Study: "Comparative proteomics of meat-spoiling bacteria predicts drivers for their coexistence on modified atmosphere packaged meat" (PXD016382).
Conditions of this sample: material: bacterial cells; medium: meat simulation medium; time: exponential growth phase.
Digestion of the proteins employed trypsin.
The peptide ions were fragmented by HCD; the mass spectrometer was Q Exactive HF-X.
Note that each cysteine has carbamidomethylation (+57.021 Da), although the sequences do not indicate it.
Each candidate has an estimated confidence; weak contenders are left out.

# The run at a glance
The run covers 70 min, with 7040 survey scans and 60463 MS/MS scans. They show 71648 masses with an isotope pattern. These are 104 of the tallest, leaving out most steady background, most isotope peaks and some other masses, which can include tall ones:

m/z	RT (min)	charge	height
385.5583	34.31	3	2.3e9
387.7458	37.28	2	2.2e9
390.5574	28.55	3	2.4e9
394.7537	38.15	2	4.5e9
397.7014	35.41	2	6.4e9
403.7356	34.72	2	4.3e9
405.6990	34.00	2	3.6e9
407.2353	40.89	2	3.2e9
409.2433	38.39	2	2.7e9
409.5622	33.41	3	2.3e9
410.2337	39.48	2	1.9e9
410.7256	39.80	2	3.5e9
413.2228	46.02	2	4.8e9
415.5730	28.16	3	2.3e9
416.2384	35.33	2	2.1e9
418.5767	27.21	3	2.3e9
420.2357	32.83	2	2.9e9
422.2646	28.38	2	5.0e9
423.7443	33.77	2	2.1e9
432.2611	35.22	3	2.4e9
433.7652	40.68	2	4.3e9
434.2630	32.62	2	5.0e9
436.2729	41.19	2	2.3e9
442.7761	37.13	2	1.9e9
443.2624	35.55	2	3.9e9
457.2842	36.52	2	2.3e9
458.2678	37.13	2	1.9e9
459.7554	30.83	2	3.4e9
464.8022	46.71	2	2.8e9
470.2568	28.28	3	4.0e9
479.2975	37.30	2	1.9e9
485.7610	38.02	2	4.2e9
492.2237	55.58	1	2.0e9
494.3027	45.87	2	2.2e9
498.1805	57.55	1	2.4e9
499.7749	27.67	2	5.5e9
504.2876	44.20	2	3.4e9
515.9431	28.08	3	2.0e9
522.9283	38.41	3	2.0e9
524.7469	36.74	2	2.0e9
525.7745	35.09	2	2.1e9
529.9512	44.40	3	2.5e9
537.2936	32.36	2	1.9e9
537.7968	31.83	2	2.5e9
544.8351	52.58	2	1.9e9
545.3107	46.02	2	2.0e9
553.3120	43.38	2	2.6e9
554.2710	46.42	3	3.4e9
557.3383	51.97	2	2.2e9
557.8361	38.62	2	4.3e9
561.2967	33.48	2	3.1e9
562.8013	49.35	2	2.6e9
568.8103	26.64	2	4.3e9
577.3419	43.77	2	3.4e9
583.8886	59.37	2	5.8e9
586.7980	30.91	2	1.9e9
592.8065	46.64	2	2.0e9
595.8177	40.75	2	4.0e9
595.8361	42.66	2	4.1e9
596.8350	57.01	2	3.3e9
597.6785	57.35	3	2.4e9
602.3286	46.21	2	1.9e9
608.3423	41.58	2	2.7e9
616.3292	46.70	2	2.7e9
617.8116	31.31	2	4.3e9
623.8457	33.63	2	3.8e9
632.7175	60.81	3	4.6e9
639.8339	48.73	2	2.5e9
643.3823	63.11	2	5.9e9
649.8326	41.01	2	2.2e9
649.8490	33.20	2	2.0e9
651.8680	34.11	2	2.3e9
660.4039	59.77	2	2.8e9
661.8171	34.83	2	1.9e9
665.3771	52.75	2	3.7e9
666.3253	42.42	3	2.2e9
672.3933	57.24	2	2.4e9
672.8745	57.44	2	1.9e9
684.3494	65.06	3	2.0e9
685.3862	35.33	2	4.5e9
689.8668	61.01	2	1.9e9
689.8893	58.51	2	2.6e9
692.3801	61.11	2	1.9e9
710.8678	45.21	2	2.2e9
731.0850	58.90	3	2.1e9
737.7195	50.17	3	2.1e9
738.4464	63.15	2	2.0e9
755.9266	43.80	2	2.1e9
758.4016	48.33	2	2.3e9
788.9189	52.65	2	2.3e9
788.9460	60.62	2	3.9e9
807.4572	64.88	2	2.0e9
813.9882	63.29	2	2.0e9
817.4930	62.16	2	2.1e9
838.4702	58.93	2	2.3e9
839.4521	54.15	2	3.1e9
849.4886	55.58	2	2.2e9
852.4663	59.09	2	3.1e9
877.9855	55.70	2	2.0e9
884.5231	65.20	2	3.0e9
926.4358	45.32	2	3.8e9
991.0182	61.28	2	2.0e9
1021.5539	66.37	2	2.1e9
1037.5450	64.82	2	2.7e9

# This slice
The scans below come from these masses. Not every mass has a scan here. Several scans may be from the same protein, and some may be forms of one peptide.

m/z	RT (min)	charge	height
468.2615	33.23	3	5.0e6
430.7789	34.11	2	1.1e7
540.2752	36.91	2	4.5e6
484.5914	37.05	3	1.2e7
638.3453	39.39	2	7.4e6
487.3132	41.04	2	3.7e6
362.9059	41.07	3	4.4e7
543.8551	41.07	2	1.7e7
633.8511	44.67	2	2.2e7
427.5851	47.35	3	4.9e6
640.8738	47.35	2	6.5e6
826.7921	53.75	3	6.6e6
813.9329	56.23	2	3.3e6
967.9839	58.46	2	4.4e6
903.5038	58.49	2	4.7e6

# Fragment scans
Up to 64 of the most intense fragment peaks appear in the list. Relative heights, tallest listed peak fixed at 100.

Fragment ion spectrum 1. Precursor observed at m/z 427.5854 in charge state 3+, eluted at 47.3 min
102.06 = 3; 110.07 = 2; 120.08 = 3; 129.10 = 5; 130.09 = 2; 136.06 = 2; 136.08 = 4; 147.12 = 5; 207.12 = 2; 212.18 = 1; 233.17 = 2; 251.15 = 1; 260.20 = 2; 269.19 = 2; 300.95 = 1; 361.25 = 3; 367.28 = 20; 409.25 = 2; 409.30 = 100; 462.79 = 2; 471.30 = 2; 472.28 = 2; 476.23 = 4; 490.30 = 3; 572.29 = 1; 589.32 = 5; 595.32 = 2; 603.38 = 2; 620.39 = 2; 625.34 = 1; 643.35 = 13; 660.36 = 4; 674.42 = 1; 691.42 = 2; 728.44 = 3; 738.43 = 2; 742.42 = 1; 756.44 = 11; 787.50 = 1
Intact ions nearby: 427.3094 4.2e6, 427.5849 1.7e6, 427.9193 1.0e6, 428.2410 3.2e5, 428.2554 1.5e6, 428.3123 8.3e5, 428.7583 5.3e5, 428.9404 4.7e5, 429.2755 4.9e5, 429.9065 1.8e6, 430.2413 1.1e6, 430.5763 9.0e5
Possible peptides:
- ENLHLALETLK - almost certain
Assignments: [(147.12, "y1"), (260.20, "y2"), (361.25, "y3"), (490.30, "y4"), (603.38, "y5"), (674.42, "y6"), (787.50, "y7"), (462.79, "y8++"), (129.10, "y1-H2O"), (130.09, "y1-NH3"), (472.28, "y4-H2O"), (476.23, "b4-H2O"), (589.32, "b5-H2O"), (660.36, "b6-H2O"), (102.06, "a1"), (110.07, "H immonium")]

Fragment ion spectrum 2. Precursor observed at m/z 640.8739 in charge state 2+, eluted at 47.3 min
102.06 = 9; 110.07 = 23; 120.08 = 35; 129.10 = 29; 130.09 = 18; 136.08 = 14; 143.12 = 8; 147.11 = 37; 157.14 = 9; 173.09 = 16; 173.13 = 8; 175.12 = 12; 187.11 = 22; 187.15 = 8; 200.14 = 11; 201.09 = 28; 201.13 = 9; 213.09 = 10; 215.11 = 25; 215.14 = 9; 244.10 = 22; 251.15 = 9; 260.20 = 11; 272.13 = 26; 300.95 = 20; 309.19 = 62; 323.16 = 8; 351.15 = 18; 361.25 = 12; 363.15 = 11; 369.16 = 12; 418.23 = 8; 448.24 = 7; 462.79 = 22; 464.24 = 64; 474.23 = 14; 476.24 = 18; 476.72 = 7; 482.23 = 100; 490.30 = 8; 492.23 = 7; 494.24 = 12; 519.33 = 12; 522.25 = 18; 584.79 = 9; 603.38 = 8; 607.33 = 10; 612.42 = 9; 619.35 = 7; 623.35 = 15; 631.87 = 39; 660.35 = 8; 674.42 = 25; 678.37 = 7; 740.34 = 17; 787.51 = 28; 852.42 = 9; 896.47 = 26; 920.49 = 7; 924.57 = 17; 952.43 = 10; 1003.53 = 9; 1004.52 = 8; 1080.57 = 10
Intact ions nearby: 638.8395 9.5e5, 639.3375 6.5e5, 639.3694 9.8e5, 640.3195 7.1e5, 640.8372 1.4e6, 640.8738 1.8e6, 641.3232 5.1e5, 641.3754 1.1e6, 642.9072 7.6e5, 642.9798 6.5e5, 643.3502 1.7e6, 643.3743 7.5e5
The same neutral mass as scan 1, at another charge and at about the same time. The peaks in common include scan 1's y1, y2, y3, y4, y5, y6, y7 and y8++.
Possible peptides:
- ENLHLALETLK - almost certain
Assignments: [(147.11, "y1"), (260.20, "y2"), (361.25, "y3"), (490.30, "y4"), (603.38, "y5"), (674.42, "y6"), (787.51, "y7"), (924.57, "y8"), (462.79, "y8++"), (519.33, "y9++"), (244.10, "b2"), (494.24, "b4"), (607.33, "b5"), (678.37, "b6"), (920.49, "b8"), (129.10, "y1-H2O"), (130.09, "y1-NH3"), (476.24, "b4-H2O"), (660.35, "b6-H2O"), (1003.53, "b9-H2O"), (1004.52, "b9-NH3"), (102.06, "a1"), (631.87, "prec-H2O++"), (110.07, "H immonium")]

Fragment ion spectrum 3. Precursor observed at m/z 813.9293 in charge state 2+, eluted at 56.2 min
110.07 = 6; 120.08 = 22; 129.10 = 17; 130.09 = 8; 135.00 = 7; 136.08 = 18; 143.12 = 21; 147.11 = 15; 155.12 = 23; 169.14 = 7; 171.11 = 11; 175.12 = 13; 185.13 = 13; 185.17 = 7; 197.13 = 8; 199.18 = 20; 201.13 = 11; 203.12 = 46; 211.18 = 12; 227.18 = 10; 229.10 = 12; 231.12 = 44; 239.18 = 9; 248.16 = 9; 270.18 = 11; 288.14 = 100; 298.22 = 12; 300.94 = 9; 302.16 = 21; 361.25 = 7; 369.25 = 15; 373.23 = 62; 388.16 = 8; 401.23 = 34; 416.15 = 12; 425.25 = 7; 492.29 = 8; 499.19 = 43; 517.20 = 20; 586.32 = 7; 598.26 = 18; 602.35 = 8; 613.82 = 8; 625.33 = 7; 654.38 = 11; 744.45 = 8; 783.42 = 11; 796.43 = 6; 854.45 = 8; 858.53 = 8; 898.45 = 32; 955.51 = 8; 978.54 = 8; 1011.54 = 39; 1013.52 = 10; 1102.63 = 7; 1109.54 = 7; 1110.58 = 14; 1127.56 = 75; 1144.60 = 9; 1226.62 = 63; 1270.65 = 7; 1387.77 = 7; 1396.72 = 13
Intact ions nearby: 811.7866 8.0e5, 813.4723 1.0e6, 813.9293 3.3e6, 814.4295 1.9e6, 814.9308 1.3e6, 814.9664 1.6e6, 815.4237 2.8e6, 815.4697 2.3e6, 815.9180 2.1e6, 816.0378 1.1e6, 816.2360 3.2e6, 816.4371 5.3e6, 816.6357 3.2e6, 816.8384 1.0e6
Possible peptides:
- VMGIVN(deam)GTTNFMLTK - highly likely
Assignments: [(147.11, "y1"), (248.16, "y2"), (361.25, "y3"), (492.29, "y4"), (854.45, "y7"), (955.51, "y8"), (1127.56, "y10"), (1226.62, "y11"), (613.82, "y11++"), (231.12, "b2"), (288.14, "b3"), (401.23, "b4"), (129.10, "y1-H2O"), (130.09, "y1-NH3"), (1109.54, "y10-H2O"), (203.12, "a2"), (373.23, "a4"), (143.12, "int. GI-CO"), (171.11, "int. GI"), (270.18, "int. GIV"), (302.16, "int. MGI"), (120.08, "F immonium")]

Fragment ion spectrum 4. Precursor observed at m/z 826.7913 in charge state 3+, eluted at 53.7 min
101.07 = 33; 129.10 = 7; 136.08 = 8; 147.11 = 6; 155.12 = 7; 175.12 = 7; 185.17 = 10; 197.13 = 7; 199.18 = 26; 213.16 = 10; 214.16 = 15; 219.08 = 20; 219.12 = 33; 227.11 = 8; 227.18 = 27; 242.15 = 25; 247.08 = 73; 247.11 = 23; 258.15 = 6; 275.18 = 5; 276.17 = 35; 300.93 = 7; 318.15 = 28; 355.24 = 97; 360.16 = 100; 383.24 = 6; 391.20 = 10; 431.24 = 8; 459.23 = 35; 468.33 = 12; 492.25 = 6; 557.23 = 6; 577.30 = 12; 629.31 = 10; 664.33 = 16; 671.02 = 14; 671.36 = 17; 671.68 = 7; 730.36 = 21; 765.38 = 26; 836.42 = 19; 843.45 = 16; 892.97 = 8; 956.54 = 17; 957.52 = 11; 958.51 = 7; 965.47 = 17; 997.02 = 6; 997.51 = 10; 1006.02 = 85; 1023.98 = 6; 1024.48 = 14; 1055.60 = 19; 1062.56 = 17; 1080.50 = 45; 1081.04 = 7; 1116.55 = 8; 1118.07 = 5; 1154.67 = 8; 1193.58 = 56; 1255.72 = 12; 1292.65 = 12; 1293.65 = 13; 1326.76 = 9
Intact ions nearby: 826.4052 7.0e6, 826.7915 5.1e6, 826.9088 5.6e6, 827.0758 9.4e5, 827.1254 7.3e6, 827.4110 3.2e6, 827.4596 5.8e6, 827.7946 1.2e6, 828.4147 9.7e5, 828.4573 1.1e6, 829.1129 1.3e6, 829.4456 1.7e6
Possible peptides:
- ILQLPESNEQATVVIITHETSR - almost certain
Assignments: [(175.12, "y1"), (492.25, "y4"), (629.31, "y5"), (730.36, "y6"), (843.45, "y7"), (956.54, "y8"), (1055.60, "y9"), (1154.67, "y10"), (1255.72, "y11"), (1326.76, "y12"), (892.97, "y16++"), (1006.02, "y18++"), (1062.56, "y19++"), (227.18, "b2"), (355.24, "b3"), (468.33, "b4"), (997.02, "y18-H2O++"), (997.51, "y18-NH3++"), (1118.07, "y20-NH3++"), (199.18, "a2"), (557.23, "int. PESNE"), (101.07, "Q immonium")]
Probably co-isolated: DMLVLDEATSSVDTR, charge 2, m/z 826.41; its peaks: b2 247.08, y2 276.17, b3 360.16, y3 391.20, b4 459.23, y5 577.30, y6 664.33, y7 765.38, y8 836.42, y9 965.47, y10 1080.50, y11 1193.58, y12 1292.65

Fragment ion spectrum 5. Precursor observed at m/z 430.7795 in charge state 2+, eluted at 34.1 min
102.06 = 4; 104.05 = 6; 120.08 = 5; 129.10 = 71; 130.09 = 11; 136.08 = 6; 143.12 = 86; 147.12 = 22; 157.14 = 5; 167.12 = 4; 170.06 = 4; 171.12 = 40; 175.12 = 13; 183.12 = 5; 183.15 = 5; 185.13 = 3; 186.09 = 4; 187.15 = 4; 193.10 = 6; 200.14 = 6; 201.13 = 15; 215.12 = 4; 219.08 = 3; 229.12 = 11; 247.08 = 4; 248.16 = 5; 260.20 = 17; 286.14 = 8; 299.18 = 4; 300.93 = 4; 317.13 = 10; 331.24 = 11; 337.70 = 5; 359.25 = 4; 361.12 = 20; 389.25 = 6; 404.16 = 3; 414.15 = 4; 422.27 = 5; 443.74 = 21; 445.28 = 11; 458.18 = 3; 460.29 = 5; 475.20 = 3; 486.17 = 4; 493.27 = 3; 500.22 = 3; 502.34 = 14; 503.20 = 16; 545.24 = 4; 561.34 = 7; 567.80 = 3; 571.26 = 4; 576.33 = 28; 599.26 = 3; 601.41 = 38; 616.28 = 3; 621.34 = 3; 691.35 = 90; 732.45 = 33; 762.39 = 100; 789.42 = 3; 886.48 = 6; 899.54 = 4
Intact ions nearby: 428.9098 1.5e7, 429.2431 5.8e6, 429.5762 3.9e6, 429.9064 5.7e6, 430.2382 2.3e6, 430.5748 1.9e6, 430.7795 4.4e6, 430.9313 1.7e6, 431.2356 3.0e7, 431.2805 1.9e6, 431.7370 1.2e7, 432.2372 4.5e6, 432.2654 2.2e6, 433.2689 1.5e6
Possible peptides:
- KMVILTR - highly likely
Assignments: [(175.12, "y1"), (389.25, "y3"), (502.34, "y4"), (601.41, "y5"), (732.45, "y6"), (422.27, "prec-NH3++"), (104.05, "M immonium")]

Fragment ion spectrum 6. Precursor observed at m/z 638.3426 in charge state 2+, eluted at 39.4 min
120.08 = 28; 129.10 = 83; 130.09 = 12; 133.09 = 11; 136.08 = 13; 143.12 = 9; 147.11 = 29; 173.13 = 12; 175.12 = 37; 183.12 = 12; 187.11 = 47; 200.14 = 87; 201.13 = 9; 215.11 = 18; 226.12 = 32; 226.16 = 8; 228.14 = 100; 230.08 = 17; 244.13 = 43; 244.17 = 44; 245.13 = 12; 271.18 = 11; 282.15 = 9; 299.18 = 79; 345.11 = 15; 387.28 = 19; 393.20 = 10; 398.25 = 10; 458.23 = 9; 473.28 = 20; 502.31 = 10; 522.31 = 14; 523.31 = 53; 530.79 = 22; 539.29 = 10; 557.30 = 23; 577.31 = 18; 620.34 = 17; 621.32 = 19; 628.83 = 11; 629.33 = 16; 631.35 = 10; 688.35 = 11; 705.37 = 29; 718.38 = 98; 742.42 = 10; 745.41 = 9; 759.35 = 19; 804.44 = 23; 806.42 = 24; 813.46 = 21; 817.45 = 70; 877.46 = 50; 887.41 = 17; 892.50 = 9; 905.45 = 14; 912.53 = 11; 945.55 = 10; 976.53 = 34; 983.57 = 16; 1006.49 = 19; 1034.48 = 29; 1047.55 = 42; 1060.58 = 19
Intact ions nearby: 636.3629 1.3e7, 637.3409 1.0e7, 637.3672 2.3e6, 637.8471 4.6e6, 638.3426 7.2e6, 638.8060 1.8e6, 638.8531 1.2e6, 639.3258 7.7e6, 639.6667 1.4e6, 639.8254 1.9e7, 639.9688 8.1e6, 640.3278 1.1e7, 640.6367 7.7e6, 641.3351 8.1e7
Possible peptides:
- DVDKVSEDVLR selected as M+1 - almost certain
Assignments: [(175.12, "y1"), (387.28, "y3"), (502.31, "y4"), (631.35, "y5"), (718.38, "y6"), (817.45, "y7"), (945.55, "y8"), (473.28, "y8++"), (1060.58, "y9"), (530.79, "y9++"), (215.11, "b2"), (458.23, "b4"), (557.30, "b5"), (271.18, "y2-NH3"), (539.29, "b5-H2O"), (187.11, "a2"), (628.83, "prec-H2O++"), (629.33, "prec-NH3++")]

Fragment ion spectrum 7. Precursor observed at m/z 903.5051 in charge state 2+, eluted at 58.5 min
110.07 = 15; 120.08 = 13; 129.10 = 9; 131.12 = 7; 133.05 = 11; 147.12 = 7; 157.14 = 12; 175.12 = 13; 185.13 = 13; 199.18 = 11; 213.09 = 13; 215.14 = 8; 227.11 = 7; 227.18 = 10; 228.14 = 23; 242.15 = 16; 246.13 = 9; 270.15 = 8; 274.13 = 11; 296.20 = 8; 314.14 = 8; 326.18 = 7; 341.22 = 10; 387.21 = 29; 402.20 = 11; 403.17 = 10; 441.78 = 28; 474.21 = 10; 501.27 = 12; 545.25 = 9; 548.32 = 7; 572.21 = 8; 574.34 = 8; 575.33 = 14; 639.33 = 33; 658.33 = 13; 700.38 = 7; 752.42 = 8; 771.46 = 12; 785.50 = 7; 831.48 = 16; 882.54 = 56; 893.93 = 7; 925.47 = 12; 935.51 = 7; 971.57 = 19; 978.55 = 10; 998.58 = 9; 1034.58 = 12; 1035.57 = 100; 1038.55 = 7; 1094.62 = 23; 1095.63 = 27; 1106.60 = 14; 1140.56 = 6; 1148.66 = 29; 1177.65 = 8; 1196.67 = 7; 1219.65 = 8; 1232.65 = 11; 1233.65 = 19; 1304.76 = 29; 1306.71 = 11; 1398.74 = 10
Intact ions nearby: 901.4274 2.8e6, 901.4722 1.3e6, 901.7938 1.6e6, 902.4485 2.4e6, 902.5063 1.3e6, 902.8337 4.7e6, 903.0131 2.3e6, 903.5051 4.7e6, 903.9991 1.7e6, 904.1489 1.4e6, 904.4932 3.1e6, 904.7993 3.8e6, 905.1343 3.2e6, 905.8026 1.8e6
Possible peptides:
- SSLNVGVLGFGTVGSGVVR selected as M+1 - more likely than not
- SSLN(deam)VGVLGFGTVGSGVVR - less likely
Assignments, taking the likeliest candidate: [(175.12, "y1"), (574.34, "y6"), (831.48, "y9"), (978.55, "y10"), (1035.57, "y11"), (1148.66, "y12"), (1304.76, "y14"), (402.20, "b4"), (501.27, "b5"), (270.15, "b3-H2O"), (120.08, "F immonium")]

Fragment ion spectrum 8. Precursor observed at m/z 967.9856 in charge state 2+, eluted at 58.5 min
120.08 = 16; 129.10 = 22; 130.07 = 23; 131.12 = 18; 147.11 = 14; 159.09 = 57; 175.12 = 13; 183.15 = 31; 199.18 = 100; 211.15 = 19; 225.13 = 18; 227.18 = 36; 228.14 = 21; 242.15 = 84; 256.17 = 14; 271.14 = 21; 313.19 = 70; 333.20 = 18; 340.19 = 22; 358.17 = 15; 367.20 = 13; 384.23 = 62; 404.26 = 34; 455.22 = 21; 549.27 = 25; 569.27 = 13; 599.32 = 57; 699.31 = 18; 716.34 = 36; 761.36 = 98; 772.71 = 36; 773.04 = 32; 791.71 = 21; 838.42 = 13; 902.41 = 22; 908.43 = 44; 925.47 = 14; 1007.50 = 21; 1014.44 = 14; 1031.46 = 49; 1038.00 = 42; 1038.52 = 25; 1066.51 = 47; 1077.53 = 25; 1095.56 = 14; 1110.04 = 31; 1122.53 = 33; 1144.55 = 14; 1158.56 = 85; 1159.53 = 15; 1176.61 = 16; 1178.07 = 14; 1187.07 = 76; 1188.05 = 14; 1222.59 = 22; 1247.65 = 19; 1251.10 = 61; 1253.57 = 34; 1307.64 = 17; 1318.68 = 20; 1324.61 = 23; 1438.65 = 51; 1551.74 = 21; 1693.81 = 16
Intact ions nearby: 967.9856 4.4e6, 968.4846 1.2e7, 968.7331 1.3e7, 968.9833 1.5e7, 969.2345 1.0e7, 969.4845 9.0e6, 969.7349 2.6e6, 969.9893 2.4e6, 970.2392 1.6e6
Possible peptides:
- IQAAINAMDVFPDSEWK - almost certain
Assignments: [(147.11, "y1"), (333.20, "y2"), (549.27, "y4"), (761.36, "y6"), (908.43, "y7"), (1007.50, "y8"), (1122.53, "y9"), (1253.57, "y10"), (1324.61, "y11"), (1438.65, "y12"), (1551.74, "y13"), (1693.81, "y15"), (242.15, "b2"), (313.19, "b3"), (384.23, "b4"), (129.10, "y1-H2O"), (225.13, "b2-NH3"), (367.20, "b4-NH3"), (256.17, "int. AAI"), (271.14, "int. QAA"), (120.08, "F immonium"), (159.09, "W immonium")]
Probably co-isolated: IDELM(ox)AAVDSYIPTPER, charge 2, m/z 968.49; its peaks: y1 175.12, b3 358.17, y5 599.32, y9 1077.53, y10 1176.61, y11 1247.65, y12 1318.68

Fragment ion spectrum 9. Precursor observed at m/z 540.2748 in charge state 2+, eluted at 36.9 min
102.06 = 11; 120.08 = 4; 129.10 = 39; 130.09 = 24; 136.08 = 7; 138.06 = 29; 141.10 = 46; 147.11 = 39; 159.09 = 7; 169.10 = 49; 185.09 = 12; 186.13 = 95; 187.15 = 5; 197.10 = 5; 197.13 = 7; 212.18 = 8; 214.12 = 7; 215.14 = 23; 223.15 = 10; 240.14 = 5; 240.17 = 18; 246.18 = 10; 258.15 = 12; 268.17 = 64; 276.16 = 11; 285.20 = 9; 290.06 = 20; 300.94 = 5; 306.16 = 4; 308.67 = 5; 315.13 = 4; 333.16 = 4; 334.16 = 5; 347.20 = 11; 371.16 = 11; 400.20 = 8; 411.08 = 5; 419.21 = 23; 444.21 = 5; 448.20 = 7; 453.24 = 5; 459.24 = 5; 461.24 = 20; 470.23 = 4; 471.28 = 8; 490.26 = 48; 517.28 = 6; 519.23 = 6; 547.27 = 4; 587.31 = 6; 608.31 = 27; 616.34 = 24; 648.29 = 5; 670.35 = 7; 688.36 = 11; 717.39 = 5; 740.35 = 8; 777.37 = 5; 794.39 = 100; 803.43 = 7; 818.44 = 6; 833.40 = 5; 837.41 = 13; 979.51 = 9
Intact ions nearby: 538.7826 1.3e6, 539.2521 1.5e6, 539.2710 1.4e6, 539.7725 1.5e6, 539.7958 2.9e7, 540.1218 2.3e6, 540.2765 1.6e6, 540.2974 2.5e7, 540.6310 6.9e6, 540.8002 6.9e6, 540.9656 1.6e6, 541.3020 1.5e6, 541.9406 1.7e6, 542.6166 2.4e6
Possible peptides:
- EIPSETFEK - almost certain
Assignments: [(147.11, "y1"), (276.16, "y2"), (740.35, "y6"), (837.41, "y7"), (419.21, "y7++"), (129.10, "y1-H2O"), (130.09, "y1-NH3"), (258.15, "y2-H2O"), (102.06, "a1"), (215.14, "a2"), (120.08, "F immonium")]

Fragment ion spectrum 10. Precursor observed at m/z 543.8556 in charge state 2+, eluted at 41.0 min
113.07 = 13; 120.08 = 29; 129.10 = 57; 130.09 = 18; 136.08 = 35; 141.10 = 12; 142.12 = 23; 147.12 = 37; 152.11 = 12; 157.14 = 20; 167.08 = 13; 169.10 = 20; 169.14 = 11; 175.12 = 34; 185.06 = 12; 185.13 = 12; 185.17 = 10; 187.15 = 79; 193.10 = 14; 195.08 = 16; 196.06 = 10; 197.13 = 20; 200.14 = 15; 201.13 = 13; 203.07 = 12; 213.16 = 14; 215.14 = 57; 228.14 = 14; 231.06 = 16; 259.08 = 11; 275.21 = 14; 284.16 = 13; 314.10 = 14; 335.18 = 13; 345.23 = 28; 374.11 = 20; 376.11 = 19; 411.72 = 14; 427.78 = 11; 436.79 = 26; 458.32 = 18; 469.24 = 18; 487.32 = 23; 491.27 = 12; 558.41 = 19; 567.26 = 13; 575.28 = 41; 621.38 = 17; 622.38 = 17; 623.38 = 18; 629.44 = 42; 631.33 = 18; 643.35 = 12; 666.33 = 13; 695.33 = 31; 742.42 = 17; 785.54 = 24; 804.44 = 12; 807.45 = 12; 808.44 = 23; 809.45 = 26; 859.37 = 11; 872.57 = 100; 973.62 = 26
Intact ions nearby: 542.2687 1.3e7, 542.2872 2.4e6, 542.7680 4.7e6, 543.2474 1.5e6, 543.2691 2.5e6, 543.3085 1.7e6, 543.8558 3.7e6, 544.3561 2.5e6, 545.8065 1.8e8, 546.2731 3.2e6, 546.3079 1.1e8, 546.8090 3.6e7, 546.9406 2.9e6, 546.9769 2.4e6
Possible peptides:
- LTSGVAGLLKK - almost certain
Assignments: [(147.12, "y1"), (275.21, "y2"), (558.41, "y5"), (629.44, "y6"), (785.54, "y8"), (872.57, "y9"), (436.79, "y9++"), (973.62, "y10"), (487.32, "y10++"), (215.14, "b2"), (129.10, "y1-H2O"), (130.09, "y1-NH3"), (427.78, "y9-H2O++"), (197.13, "b2-H2O"), (284.16, "b3-H2O"), (187.15, "a2"), (228.14, "int. GVA")]
Probably co-isolated: EM(ox)DAYIGLR, charge 2, m/z 542.27; its peaks: y1 175.12, y3 345.23, y4 458.32, y5 621.38, y7 807.45

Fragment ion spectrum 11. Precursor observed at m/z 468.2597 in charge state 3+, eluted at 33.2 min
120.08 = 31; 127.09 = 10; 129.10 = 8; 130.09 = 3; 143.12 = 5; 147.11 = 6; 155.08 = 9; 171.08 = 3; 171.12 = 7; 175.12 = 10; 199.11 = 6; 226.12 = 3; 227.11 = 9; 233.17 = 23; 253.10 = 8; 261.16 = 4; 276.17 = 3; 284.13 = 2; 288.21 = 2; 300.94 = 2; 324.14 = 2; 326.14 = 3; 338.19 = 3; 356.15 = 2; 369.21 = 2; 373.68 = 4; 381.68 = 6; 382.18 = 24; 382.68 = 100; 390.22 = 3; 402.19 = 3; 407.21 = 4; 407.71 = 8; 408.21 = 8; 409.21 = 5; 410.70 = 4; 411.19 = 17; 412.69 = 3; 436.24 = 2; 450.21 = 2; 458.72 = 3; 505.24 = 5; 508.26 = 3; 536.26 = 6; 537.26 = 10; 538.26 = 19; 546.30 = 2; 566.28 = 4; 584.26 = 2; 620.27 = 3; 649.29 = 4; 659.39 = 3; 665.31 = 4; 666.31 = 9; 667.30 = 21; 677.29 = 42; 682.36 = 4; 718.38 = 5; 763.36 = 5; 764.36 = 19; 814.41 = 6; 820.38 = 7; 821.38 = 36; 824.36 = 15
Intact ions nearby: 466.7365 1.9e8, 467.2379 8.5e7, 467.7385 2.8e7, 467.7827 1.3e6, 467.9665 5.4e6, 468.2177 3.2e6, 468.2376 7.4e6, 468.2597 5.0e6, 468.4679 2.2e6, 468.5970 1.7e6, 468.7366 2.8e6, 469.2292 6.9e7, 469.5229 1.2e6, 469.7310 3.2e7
Possible peptides:
- KDVDKVSEDVLR - highly likely
Assignments: [(175.12, "y1"), (288.21, "y2"), (718.38, "y6"), (227.11, "b2-NH3")]

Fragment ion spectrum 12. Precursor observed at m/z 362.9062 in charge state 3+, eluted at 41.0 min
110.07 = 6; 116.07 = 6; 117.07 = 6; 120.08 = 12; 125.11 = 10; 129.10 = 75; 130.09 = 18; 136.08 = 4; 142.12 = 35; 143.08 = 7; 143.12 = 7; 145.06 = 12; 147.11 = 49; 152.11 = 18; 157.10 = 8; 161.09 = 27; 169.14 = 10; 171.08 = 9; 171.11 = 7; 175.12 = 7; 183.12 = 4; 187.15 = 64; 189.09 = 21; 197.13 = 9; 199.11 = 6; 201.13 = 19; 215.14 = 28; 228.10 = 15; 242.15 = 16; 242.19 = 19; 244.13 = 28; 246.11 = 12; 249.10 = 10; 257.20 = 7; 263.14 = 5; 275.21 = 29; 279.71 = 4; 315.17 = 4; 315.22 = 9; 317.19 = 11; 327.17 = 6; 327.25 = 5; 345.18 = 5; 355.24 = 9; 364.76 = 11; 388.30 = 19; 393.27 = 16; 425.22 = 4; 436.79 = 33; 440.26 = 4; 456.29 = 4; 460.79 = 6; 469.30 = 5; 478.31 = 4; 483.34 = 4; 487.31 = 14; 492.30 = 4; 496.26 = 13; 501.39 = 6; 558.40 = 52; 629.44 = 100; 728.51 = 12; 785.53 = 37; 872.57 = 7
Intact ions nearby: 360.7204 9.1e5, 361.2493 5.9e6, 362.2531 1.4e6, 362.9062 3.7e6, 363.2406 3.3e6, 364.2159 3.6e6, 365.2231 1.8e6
The same neutral mass as scan 10, in a different charge state and at about the same time. The peaks in common include scan 10's y1, y2, y5, y6, y8, y9, y9++ and y10++.
Possible peptides:
- LTSGVAGLLKK - almost certain
Assignments: [(147.11, "y1"), (275.21, "y2"), (388.30, "y3"), (558.40, "y5"), (279.71, "y5++"), (629.44, "y6"), (315.22, "y6++"), (728.51, "y7"), (364.76, "y7++"), (785.53, "y8"), (393.27, "y8++"), (872.57, "y9"), (436.79, "y9++"), (487.31, "y10++"), (215.14, "b2"), (129.10, "y1-H2O"), (130.09, "y1-NH3"), (257.20, "y2-H2O"), (197.13, "b2-H2O"), (440.26, "b5-H2O"), (187.15, "a2"), (117.07, "int. SG-CO"), (143.12, "int. VA-CO"), (145.06, "int. SG"), (157.10, "int. GV"), (161.09, "int. TS-CO"), (171.08, "int. TS-H2O"), (171.11, "int. VA"), (189.09, "int. TS"), (228.10, "int. TSG-H2O"), (242.15, "int. AGL"), (242.19, "int. LK"), (244.13, "int. SGV"), (246.11, "int. TSG"), (315.17, "int. SGVA"), (345.18, "int. TSGV"), (355.24, "int. AGLL")]

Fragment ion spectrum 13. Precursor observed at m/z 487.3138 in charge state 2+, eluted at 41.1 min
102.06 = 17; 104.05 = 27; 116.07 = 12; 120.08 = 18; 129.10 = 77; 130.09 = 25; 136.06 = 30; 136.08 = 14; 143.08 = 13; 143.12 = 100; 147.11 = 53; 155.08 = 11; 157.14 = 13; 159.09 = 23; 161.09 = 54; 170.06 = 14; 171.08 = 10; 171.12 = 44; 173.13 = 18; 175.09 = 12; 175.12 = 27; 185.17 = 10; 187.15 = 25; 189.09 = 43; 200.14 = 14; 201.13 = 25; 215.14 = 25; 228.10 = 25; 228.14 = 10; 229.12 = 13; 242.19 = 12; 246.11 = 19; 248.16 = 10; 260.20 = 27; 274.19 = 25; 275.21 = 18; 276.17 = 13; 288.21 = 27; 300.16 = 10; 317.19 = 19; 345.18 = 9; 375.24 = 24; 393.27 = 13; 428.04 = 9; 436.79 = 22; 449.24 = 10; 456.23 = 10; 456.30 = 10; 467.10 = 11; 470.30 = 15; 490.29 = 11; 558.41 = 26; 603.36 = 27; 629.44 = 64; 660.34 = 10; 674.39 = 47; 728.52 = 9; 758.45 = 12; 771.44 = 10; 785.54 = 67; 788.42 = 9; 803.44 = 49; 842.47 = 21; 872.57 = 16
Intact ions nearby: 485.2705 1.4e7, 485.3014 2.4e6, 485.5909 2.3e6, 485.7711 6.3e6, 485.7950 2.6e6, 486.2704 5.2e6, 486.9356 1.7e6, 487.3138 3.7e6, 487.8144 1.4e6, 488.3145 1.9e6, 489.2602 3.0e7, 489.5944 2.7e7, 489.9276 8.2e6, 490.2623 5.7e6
Against scan 10, this peptide measures about 113.08 Da lighter. The two peak together, so the shorter may have broken off the longer in the ion source. Shared peaks include scan 10's y1, y2, y5, y6, y8, y9 and y9++.
Possible peptides:
- TSGVAGLLKK - almost certain
Assignments: [(147.11, "y1"), (275.21, "y2"), (558.41, "y5"), (629.44, "y6"), (785.54, "y8"), (393.27, "y8++"), (872.57, "y9"), (436.79, "y9++"), (189.09, "b2"), (246.11, "b3"), (345.18, "b4"), (129.10, "y1-H2O"), (130.09, "y1-NH3"), (171.08, "b2-H2O"), (228.10, "b3-H2O"), (161.09, "a2"), (317.19, "a4"), (228.14, "int. GVA")]

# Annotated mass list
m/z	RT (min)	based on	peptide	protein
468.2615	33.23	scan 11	KDVDKVSEDVLR	Uncharacterized protein (A0A2X0Q685)
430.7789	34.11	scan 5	KMVILTR	hom
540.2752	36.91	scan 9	EIPSETFEK	Uncharacterized protein (A0A2X0Q685)
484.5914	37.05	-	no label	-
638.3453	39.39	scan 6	DVDKVSEDVLR selected as M+1	Uncharacterized protein (A0A2X0Q685)
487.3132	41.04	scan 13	TSGVAGLLKK	lpdA
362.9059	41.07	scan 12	LTSGVAGLLKK	lpdA
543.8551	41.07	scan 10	LTSGVAGLLKK	lpdA
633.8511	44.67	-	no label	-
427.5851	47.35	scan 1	ENLHLALETLK	hom
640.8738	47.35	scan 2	ENLHLALETLK	hom
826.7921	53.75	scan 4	ILQLPESNEQATVVIITHETSR	hom
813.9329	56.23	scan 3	VMGIVN(deam)GTTNFMLTK	hom
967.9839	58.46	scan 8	IQAAINAMDVFPDSEWK	Uncharacterized protein (A0A2X0Q685)
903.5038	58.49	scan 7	SSLNVGVLGFGTVGSGVVR selected as M+1 (uncertain)	hom

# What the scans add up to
- Scans 1, 2, 3, 4, 5 and 7: 5 peptides of Homoserine dehydrogenase (hom, A0A1D2KIY0). These scans cover residues 2-20, 154-168, 205-211 and 379-411 of its 426 residues.
- Scans 6, 8, 9 and 11: 4 peptides of Uncharacterized protein (BTBSAS_10002, A0A2X0Q685). These scans cover residues 65-76, 114-130 and 166-174 of its 204 residues.
- Scans 10, 12 and 13: 2 peptides of Dihydrolipoyl dehydrogenase (lpdA, A0A1D2LH46). These scans cover residues 99-109 of its 467 residues.